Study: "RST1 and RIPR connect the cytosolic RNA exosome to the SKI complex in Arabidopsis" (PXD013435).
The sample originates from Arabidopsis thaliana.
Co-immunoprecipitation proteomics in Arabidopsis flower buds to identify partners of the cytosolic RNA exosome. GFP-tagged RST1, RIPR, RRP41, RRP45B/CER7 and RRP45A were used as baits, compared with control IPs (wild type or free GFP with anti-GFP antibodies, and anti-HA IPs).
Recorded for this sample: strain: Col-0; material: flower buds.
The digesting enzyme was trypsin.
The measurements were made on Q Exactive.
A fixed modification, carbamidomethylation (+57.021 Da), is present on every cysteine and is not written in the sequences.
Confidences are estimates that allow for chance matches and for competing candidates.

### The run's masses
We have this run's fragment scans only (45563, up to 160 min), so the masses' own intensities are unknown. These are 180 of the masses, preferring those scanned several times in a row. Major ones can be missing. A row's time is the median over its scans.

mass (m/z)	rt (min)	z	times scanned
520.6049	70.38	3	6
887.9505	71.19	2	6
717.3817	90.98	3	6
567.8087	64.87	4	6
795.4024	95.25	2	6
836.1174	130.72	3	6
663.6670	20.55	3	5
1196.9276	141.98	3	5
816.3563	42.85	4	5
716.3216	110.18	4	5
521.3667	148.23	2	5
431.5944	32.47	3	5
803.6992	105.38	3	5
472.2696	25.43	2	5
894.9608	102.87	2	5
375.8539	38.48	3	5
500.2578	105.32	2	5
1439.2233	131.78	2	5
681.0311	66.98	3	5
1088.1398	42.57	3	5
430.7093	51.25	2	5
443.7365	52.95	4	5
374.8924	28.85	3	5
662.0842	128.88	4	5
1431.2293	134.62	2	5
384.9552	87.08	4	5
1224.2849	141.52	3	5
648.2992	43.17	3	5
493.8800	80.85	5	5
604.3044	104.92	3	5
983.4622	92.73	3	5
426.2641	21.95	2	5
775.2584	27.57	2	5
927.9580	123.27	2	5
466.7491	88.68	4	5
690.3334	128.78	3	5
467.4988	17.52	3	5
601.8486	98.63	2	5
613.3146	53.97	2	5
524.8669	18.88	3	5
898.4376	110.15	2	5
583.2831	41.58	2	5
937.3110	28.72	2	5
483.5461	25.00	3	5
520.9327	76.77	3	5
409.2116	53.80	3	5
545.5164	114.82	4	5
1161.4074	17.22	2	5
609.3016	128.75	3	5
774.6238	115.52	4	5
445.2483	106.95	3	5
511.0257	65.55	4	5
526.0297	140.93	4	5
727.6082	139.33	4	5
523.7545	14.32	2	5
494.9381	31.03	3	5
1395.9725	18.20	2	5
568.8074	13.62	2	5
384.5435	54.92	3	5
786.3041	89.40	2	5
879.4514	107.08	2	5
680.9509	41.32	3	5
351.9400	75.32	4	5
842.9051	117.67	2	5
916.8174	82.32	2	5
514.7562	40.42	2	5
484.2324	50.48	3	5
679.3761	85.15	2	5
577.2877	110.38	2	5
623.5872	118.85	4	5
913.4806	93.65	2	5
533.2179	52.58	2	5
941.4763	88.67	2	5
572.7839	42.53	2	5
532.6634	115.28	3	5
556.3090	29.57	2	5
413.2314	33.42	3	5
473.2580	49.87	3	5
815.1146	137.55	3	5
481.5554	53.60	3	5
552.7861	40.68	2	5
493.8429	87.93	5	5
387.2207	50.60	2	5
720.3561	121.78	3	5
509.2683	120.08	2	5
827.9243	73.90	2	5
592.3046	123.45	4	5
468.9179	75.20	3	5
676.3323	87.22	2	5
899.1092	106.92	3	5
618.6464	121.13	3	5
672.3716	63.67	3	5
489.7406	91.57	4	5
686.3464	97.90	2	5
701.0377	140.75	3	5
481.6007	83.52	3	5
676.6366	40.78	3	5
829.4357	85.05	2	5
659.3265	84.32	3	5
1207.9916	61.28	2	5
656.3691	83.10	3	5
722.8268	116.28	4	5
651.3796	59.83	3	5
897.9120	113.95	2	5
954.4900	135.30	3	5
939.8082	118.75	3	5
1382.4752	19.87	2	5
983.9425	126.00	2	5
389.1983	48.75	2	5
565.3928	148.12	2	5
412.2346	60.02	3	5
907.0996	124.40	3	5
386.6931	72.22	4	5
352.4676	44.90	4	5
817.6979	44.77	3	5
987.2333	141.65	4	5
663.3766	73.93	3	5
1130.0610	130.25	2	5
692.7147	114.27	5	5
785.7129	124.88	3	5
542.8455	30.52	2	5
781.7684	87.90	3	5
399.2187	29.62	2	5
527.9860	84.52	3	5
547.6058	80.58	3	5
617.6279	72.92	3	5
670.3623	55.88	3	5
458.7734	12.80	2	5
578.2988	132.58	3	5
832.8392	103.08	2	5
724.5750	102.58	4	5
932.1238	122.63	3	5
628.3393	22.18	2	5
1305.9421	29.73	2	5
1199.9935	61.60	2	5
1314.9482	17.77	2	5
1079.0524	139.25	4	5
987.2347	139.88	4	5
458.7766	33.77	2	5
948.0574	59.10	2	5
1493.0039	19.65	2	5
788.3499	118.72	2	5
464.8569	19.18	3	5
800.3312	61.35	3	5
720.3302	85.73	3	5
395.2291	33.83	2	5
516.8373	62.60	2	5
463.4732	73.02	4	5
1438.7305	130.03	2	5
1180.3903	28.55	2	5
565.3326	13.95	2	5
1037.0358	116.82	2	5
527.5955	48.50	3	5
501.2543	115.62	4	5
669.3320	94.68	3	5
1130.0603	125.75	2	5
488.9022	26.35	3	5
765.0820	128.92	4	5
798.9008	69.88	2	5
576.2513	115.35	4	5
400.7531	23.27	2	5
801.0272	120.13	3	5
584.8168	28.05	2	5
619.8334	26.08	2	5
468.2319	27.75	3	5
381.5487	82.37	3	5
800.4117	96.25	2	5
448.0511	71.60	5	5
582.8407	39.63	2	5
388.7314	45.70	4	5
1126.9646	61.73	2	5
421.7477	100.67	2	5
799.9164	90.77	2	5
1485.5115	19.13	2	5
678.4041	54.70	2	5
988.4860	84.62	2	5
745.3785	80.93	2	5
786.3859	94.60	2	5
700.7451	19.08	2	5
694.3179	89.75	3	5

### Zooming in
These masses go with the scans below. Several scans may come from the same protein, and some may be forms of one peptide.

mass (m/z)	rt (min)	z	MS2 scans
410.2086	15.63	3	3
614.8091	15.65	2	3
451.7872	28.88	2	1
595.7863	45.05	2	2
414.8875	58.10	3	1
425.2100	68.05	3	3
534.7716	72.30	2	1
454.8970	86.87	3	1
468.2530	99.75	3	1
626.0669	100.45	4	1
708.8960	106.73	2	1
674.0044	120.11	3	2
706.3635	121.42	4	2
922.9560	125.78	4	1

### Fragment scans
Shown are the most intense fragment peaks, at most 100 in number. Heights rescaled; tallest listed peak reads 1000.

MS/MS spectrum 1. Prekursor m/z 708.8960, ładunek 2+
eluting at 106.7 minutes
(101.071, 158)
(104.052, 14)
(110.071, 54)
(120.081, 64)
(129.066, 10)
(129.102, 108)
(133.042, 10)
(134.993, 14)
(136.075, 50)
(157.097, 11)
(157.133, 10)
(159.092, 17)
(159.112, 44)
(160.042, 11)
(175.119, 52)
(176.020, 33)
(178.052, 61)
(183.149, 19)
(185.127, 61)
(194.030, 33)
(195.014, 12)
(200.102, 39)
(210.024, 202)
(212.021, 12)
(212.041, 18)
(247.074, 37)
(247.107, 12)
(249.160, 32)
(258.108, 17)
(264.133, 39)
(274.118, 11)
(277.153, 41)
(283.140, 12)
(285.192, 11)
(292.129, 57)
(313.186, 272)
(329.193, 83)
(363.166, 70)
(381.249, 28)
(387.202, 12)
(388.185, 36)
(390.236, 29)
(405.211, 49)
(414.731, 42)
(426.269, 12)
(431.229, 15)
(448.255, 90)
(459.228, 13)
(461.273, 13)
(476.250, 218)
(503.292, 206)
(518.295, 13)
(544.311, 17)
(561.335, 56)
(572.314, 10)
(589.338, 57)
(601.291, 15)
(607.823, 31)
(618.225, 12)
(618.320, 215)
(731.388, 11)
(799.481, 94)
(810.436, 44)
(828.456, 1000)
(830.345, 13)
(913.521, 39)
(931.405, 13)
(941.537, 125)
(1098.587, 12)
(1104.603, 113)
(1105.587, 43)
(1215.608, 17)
Marked peaks:
y8	828.46
b3	313.19
b4	476.25
y6	618.32
y5	503.29
immonium Q	101.07
y9	941.54
y10	1104.60
a4	448.26
int AQY	363.17
b2	185.13
int QY	292.13
b5	589.34
a5	561.34
y1	175.12
immonium Y	136.08
int QYI	405.21
y8²⁺	414.73
int YI	277.15
int AQ	200.10
int QY-CO	264.13
int YI-CO	249.16
y11-H2O²⁺	607.82
y6-NH3	601.29
b4-NH3	459.23
a3	285.19
a2	157.13
Putative peptide: LAQYIPLN[+0.9840]GGTLR
Confidence: 98%
From: Probable pectin methyltransferase QUA3 (QUA3, Q93W95)

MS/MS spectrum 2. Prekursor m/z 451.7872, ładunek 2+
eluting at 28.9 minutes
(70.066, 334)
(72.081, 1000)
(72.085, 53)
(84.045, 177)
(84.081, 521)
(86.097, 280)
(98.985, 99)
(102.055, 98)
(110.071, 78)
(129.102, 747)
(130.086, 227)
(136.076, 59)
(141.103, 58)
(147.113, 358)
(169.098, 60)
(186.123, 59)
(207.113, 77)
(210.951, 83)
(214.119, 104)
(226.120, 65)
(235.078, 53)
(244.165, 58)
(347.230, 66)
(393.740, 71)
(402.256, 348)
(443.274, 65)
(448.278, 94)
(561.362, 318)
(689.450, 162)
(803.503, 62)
Marked peaks:
immonium V	72.08
y1-H2O	129.10
immonium K-NH3	84.08
y1	147.11
y7²⁺	402.26
y5	561.36
immonium L/I	86.10
y1-NH3	130.09
b2	214.12
y4	448.28
y7-NH3²⁺	393.74
y3	347.23
precursor-NH3²⁺	443.27
y7	803.50
a2	186.12
Putative peptide: VNKLTSIK
Confidence: 99%
From: Transmembrane 9 superfamily member 9 (TMN9, Q9C5N2) (or a close relative)

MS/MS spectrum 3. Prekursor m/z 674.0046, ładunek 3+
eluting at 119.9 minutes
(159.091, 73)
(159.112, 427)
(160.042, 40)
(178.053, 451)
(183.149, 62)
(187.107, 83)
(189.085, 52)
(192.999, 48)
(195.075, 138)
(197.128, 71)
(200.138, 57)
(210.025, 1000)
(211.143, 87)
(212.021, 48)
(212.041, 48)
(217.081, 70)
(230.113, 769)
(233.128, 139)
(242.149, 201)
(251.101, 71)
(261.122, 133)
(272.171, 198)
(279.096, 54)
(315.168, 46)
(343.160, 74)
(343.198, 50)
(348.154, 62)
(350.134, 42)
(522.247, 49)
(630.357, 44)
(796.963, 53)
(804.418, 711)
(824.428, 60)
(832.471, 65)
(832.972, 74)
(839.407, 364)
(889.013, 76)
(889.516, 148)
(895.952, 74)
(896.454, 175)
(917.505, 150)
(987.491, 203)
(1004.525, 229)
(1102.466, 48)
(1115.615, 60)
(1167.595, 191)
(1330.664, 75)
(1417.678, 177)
Marked peaks:
b2	230.11
y6	804.42
y13²⁺	839.41
y8	1004.53
y8-NH3	987.49
y9	1167.60
y11	1417.68
y7	917.51
y10	1330.66
y14²⁺	895.95
int PYS	348.15
b3	343.20
Putative peptide: TQLPYSYYSLPFCRPK
Confidence: 99%
From: Transmembrane 9 superfamily member 9 (TMN9, Q9C5N2)

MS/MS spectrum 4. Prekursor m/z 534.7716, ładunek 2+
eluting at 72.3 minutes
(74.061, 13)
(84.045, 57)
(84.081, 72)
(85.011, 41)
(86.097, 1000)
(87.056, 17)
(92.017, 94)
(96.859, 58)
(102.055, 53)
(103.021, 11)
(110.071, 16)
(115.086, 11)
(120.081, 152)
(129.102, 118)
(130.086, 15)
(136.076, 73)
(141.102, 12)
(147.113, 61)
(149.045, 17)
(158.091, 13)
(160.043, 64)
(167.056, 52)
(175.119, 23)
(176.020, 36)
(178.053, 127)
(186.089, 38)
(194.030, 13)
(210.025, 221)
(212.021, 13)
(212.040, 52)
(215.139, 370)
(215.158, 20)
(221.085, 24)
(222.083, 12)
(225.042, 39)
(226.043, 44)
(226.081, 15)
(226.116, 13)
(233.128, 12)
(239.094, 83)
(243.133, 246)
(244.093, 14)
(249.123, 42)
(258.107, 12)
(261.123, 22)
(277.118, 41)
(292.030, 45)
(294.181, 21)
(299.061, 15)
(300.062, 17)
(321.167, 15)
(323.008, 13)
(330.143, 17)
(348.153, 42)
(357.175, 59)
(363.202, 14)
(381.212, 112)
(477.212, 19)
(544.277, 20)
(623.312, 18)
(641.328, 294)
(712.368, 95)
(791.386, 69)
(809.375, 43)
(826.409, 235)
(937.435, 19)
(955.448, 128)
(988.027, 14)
Marked peaks:
immonium L/I	86.10
a2	215.14
y5	641.33
b2	243.13
y7	826.41
immonium F	120.08
y8	955.45
y1-H2O	129.10
y3	381.21
y6	712.37
immonium Y	136.08
immonium K-NH3	84.08
y1	147.11
b3	357.18
immonium E-H2O	84.05
immonium E	102.06
y7-NH3	809.38
int PYS	348.15
int NA	186.09
int PY	261.12
y2	294.18
y4	544.28
y8-H2O	937.44
y5-H2O	623.31
immonium N	87.06
int PYS-H2O	330.14
int EN-H2O	226.08
y1-NH3	130.09
y5²⁺	321.17
y3-H2O	363.20
int EN	244.09
int NA-CO	158.09
int PY-CO	233.13
Putative peptide: IENAPYSFK
Confidence: 99%
From: Transmembrane 9 superfamily member 9 (TMN9, Q9C5N2) (or a close relative)

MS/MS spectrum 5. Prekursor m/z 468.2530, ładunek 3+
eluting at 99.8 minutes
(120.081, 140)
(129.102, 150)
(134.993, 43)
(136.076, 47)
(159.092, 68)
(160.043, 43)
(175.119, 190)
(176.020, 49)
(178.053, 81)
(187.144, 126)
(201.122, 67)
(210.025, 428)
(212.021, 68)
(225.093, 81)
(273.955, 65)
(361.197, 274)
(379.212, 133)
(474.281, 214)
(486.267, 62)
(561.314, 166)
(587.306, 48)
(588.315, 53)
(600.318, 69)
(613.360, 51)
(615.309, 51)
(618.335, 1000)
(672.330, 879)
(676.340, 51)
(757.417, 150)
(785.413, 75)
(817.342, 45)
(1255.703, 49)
Marked peaks:
y5	618.34
b6	672.33
y2	361.20
y3	474.28
y1	175.12
y4	561.31
a7	757.42
a2	187.14
b7	785.41
y5-H2O	600.32
immonium W	159.09
int SL	201.12
b4	486.27
b5	615.31
Putative peptide: TIRDEGIGSLWR
Confidence: 99%
From: ADP,ATP carrier protein 2, mitochondrial (AAC2, P40941)

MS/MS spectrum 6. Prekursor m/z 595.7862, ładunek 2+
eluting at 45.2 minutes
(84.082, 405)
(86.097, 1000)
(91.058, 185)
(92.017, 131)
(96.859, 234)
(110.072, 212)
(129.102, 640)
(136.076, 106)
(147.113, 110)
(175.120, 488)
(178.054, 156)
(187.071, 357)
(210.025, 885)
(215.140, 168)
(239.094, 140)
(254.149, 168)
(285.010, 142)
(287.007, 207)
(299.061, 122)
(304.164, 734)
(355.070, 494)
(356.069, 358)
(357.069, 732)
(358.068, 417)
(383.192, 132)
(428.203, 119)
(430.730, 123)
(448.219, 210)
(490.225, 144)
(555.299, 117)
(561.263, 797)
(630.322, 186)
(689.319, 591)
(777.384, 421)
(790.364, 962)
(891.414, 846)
Marked peaks:
immonium L/I	86.10
y7	790.36
y8	891.41
y5	561.26
y2	304.16
y6	689.32
y1	175.12
b2	187.07
b6	630.32
int LT	215.14
y4	490.23
b4-H2O	383.19
Putative peptide: EGLTTQAADER
Confidence: 99%
From: ATPase 4, plasma membrane-type (AHA4, Q9SU58)

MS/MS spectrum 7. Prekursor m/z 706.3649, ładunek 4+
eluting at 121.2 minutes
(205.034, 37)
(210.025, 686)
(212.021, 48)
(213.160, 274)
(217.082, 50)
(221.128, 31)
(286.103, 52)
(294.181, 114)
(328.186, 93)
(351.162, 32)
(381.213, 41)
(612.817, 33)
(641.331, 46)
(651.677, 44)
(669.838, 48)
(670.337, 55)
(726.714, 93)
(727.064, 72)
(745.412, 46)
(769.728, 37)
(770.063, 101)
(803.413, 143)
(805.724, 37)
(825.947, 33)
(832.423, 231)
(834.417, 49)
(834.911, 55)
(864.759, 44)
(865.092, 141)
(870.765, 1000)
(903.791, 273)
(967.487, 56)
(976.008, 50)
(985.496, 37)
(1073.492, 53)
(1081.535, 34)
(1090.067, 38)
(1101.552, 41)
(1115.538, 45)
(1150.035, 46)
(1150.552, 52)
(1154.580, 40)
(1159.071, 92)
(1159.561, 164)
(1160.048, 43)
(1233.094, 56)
Against scan 4, this peptide measures about 1753.90 Da heavier. Shared peaks include that scan's y2, y3 and y5.
Marked peaks:
y23³⁺	870.77
b2	213.16
y24³⁺	903.79
y22³⁺	832.42
y21³⁺	803.41
y2	294.18
b3	328.19
y19³⁺	726.71
y17-NH3²⁺	967.49
y11²⁺	670.34
y17²⁺	976.01
y5	641.33
y3	381.21
y20³⁺	769.73
y10²⁺	612.82
Putative peptide: IVDSTENLGEVLRGDRIENAPYSFK
Confidence: 98%
From: Transmembrane 9 superfamily member 9 (TMN9, Q9C5N2) (or a close relative)

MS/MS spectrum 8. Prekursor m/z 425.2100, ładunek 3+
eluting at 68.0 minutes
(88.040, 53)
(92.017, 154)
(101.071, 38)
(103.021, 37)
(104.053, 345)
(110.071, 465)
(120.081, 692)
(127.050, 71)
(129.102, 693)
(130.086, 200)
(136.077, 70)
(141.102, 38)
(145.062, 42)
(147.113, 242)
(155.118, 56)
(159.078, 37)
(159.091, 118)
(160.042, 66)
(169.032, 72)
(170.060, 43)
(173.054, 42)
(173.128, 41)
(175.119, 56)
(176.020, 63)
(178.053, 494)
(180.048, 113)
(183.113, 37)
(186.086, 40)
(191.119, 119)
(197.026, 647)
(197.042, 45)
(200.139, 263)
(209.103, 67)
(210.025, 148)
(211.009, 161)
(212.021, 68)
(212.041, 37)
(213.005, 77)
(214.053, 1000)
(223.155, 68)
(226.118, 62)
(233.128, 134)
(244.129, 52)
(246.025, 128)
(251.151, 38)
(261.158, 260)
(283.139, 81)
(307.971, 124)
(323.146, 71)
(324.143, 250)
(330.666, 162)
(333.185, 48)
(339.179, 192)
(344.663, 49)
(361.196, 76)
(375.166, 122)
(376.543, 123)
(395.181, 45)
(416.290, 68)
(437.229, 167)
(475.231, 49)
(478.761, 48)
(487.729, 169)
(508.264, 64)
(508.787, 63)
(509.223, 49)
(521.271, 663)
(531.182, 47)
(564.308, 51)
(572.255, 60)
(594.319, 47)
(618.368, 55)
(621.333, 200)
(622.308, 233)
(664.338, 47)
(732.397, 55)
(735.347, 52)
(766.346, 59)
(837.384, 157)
Marked peaks:
y1-H2O	129.10
y4	521.27
immonium H	110.07
immonium M	104.05
y2	261.16
y1	147.11
b5	622.31
y1-NH3	130.09
y8²⁺	487.73
b3	437.23
y7	837.38
y6-NH3²⁺	375.17
immonium W	159.09
int HAN	323.15
immonium Y	136.08
b4	508.26
y9-NH3²⁺	572.26
y6	766.35
b6-H2O	735.35
y2-NH3	244.13
int WHAN	509.22
int WHA	395.18
Putative peptide: IWHANMPYNK
Confidence: 99%
From: Probable pectin methyltransferase QUA3 (QUA3, Q93W95)

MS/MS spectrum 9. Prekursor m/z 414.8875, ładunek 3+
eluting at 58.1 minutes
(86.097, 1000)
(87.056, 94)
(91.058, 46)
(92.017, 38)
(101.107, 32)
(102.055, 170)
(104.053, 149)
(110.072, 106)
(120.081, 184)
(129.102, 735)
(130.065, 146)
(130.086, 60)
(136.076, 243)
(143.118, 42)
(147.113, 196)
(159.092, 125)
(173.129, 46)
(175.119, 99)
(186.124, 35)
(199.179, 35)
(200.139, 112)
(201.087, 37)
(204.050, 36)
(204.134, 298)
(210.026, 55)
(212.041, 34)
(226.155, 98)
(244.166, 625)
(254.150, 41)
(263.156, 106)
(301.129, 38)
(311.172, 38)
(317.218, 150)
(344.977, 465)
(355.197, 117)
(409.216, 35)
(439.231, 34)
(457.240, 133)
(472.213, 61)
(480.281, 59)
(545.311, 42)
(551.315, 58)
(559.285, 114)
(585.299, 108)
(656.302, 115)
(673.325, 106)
Marked peaks:
immonium L/I	86.10
y1-H2O	129.10
y2	244.17
y1	147.11
immonium E	102.06
b4	457.24
immonium W	159.09
y3-H2O	355.20
y5-NH3	656.30
y4	559.29
b2	200.14
y5	673.33
y2-H2O	226.16
immonium N	87.06
y1-NH3	130.09
int NW	301.13
b3-H2O	311.17
precursor-NH3³⁺	409.22
b4-H2O	439.23
immonium K	101.11
Putative peptide: AKEQLNWEPK
Confidence: 99%
From: UDP-glucuronic acid decarboxylase 1 (UXS1, Q8VZC0)

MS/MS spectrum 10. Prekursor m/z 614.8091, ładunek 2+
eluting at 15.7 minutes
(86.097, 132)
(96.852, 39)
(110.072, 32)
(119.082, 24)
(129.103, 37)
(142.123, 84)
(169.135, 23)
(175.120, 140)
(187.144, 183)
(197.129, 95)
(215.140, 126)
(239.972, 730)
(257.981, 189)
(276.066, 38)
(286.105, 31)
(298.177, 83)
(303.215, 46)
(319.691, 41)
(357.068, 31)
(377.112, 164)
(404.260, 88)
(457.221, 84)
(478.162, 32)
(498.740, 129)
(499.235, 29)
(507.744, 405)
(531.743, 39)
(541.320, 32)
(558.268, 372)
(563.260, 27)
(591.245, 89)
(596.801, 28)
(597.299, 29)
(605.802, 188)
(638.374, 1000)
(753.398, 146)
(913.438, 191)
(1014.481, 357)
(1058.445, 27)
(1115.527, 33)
Marked peaks:
y5	638.37
y8²⁺	507.74
y9²⁺	558.27
y8	1014.48
y7	913.44
precursor-H2O²⁺	605.80
a2	187.14
int TCD	377.11
y6	753.40
y1	175.12
immonium L/I	86.10
y8-H2O²⁺	498.74
b2	215.14
b2-H2O	197.13
b5	591.25
y3	404.26
y7²⁺	457.22
b3-H2O	298.18
y2	303.22
y5²⁺	319.69
int CD	276.07
y9	1115.53
immonium H	110.07
int TTCD	478.16
y4	541.32
y8-NH3²⁺	499.24
Putative peptide: LTTCDPHTKR
Confidence: 99%
From: Transmembrane 9 superfamily member 9 (TMN9, Q9C5N2) (or a close relative)

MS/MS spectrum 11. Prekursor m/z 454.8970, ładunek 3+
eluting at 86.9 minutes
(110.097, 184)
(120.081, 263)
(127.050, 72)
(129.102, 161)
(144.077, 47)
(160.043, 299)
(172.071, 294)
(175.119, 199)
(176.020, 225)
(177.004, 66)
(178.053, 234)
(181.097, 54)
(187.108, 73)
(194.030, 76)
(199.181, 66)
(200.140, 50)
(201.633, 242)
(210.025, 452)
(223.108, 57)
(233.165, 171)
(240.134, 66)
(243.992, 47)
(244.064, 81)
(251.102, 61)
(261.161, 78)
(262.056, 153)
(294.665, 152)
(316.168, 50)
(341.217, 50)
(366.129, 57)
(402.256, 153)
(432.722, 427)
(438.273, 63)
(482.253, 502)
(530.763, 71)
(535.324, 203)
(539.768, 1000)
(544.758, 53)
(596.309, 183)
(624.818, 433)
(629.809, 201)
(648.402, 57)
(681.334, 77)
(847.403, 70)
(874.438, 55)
Marked peaks:
y9²⁺	539.77
y8²⁺	482.25
y11²⁺	624.82
y7²⁺	432.72
b2	172.07
immonium F	120.08
y3²⁺	201.63
y1	175.12
y10²⁺	596.31
y3	402.26
y5²⁺	294.67
y9-H2O²⁺	530.76
y7-NH3	847.40
a2	144.08
Putative peptide: NGLDVFEADARR
Confidence: 99%
From: Probable pectin methyltransferase QUA3 (QUA3, Q93W95)

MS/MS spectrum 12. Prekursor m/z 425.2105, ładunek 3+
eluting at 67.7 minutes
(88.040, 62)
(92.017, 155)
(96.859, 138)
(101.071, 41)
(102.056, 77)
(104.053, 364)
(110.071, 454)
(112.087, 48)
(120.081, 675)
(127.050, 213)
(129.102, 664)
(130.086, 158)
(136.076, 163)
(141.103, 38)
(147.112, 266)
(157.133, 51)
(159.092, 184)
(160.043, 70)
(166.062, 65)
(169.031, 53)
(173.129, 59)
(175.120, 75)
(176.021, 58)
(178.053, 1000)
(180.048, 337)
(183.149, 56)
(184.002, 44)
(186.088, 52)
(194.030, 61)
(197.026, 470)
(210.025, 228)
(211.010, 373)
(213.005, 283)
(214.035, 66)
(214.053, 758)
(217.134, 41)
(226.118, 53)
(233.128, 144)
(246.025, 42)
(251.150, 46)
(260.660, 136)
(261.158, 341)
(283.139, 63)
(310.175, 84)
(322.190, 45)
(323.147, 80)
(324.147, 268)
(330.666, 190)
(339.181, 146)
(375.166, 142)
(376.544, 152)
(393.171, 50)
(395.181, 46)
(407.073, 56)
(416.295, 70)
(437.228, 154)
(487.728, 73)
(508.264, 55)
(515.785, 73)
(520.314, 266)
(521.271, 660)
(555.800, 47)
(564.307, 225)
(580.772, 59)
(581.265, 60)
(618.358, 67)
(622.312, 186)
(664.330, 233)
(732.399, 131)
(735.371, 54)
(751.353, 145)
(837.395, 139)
Same precursor as scan 8 and at about the same time. Recurring here: scan 8's b3, b4, b5, y1, y2, y4, y7 and y8²⁺.
Marked peaks:
y1-H2O	129.10
y4	521.27
immonium H	110.07
immonium M	104.05
y2	261.16
y1	147.11
b5	622.31
immonium W	159.09
immonium Y	136.08
y1-NH3	130.09
b3	437.23
y6-NH3²⁺	375.17
y7	837.40
int HAN	323.15
y8²⁺	487.73
y9²⁺	580.77
b4	508.26
int WHA	395.18
Putative peptide: IWHANMPYNK
Confidence: 99%
From: Probable pectin methyltransferase QUA3 (QUA3, Q93W95)

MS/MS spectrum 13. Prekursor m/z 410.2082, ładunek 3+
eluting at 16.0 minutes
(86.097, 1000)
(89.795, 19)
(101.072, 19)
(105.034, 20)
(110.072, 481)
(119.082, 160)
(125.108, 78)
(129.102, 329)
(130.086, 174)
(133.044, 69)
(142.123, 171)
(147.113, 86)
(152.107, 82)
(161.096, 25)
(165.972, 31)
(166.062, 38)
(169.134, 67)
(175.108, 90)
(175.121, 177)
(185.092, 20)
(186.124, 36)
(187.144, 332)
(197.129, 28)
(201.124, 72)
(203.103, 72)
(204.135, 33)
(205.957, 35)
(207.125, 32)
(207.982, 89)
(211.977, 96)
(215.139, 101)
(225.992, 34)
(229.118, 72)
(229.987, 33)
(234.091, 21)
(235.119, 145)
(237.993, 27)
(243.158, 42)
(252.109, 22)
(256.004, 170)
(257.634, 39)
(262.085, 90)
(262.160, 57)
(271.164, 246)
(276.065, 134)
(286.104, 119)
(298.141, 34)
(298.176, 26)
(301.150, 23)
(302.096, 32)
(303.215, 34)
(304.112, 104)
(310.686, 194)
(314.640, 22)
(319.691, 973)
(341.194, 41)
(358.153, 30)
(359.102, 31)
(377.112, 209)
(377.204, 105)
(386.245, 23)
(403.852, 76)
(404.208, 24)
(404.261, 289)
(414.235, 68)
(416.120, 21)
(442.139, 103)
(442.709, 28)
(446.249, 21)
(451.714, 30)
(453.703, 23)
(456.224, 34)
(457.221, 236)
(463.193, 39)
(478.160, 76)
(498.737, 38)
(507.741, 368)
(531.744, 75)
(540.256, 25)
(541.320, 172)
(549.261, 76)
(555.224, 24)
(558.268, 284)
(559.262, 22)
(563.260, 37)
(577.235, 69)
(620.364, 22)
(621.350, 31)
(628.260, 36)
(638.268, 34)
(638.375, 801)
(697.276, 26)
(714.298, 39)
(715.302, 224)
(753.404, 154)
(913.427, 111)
Same neutral mass as scan 10, in a different charge state and at about the same time. Shared peaks include that scan's y4, y5, y5²⁺, y6, y7, y7²⁺, y8²⁺ and y9²⁺.
Marked peaks:
immonium L/I	86.10
y5²⁺	319.69
y5	638.38
immonium H	110.07
y8²⁺	507.74
a2	187.14
y3	404.26
y9²⁺	558.27
y4²⁺	271.16
y7²⁺	457.22
int TCD	377.11
y5-H2O²⁺	310.69
y1	175.12
y4	541.32
y6	753.40
int PH	235.12
int CD	276.07
y7	913.43
y6²⁺	377.20
b2	215.14
int TC	262.09
int TT-CO	175.11
int TTCD	478.16
y9-H2O²⁺	549.26
int TT	203.10
immonium C(cam)	133.04
y4-H2O²⁺	262.16
y8-H2O²⁺	498.74
y2	303.22
int PH-CO	207.13
int TCD-H2O	359.10
y5-NH3	621.35
b2-H2O	197.13
b3-H2O	298.18
precursor-H2O³⁺	404.21
y3-H2O	386.25
y5-H2O	620.36
int TC-CO	234.09
int TT-H2O	185.09
Putative peptide: LTTCDPHTKR
Confidence: 99%
From: Transmembrane 9 superfamily member 9 (TMN9, Q9C5N2) (or a close relative)

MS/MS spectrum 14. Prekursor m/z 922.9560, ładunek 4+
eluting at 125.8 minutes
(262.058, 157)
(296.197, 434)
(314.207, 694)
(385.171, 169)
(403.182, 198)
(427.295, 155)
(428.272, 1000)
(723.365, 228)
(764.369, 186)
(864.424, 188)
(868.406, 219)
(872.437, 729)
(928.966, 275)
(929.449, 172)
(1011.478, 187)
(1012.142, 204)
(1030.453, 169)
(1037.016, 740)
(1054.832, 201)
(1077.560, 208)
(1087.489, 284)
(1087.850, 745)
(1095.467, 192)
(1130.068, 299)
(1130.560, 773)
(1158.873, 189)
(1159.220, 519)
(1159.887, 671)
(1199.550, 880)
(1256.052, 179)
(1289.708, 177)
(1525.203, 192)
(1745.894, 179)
Marked peaks:
y3	428.27
y20²⁺	1199.55
b3	314.21
b3-H2O	296.20
y28³⁺	1087.49
y15²⁺	868.41
y30³⁺	1158.87
y26³⁺	1011.48
b12	1289.71
b4	427.30
Putative peptide: LVTLVEAGQHLQPIEYCPAEAVAHMPCEDPRR via the M+2 peak
Confidence: 60%
From: Probable pectin methyltransferase QUA3 (QUA3, Q93W95), if the peptide is right

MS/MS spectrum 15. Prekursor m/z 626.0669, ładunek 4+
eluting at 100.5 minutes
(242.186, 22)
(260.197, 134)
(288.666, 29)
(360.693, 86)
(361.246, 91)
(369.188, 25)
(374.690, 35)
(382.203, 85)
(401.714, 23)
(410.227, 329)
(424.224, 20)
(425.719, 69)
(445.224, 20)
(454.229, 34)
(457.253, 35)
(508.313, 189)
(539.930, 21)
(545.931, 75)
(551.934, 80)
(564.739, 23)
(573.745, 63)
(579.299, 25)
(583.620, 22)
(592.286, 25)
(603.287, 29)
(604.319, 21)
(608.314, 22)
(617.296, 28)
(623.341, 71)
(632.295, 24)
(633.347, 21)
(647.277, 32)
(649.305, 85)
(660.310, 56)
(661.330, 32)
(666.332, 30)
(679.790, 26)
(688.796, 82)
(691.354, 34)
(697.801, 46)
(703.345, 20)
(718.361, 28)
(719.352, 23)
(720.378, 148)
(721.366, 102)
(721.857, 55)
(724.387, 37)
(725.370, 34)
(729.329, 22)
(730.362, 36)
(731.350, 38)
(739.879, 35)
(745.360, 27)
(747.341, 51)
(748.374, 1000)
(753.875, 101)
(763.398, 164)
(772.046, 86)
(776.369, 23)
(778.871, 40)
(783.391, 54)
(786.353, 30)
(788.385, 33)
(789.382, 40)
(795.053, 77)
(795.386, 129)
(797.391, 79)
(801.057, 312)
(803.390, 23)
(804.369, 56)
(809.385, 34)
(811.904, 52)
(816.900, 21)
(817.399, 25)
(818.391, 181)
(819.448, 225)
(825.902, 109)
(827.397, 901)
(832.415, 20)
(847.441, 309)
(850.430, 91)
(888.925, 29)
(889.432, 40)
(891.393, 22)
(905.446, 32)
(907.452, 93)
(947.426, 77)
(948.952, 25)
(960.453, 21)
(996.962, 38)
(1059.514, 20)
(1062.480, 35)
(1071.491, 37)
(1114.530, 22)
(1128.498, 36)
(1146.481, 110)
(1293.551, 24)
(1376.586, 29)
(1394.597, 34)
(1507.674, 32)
Marked peaks: no assignments
Putative peptide: no reliable match

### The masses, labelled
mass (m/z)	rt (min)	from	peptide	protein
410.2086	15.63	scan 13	LTTCDPHTKR	TMN9 (or a close relative)
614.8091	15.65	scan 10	LTTCDPHTKR	TMN9 (or a close relative)
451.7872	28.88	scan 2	VNKLTSIK	TMN9 (or a close relative)
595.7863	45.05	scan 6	EGLTTQAADER	AHA4
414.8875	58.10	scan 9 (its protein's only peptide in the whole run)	AKEQLNWEPK	UXS1 (rests on one peptide)
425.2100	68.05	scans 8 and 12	IWHANMPYNK	QUA3
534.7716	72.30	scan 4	IENAPYSFK	TMN9 (or a close relative)
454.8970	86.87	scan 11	NGLDVFEADARR	QUA3
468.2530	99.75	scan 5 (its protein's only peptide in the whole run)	TIRDEGIGSLWR	AAC2 (rests on one peptide)
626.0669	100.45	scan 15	unknown	-
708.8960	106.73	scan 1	LAQYIPLN[+0.9840]GGTLR	QUA3
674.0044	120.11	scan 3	TQLPYSYYSLPFCRPK	TMN9
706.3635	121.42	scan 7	IVDSTENLGEVLRGDRIENAPYSFK	TMN9 (or a close relative)
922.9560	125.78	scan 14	LVTLVEAGQHLQPIEYCPAEAVAHMPCEDPRR via the M+2 peak (uncertain)	QUA3, if the peptide is right

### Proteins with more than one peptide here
- Scans 1, 8, 11 and 12: 3 peptides of Probable pectin methyltransferase QUA3 (QUA3, Q93W95). These scans cover residues 145-154, 192-204 and 412-423 of its 600 residues. Scan 14 may belong here too.
- Scans 2, 3, 4, 7, 10 and 13: 5 peptides of Transmembrane 9 superfamily member 9 (TMN9, Q9C5N2). These scans cover residues 48-71, 73-97 and 224-233 of its 644 residues. 4 of the peptides could also come from a close relative.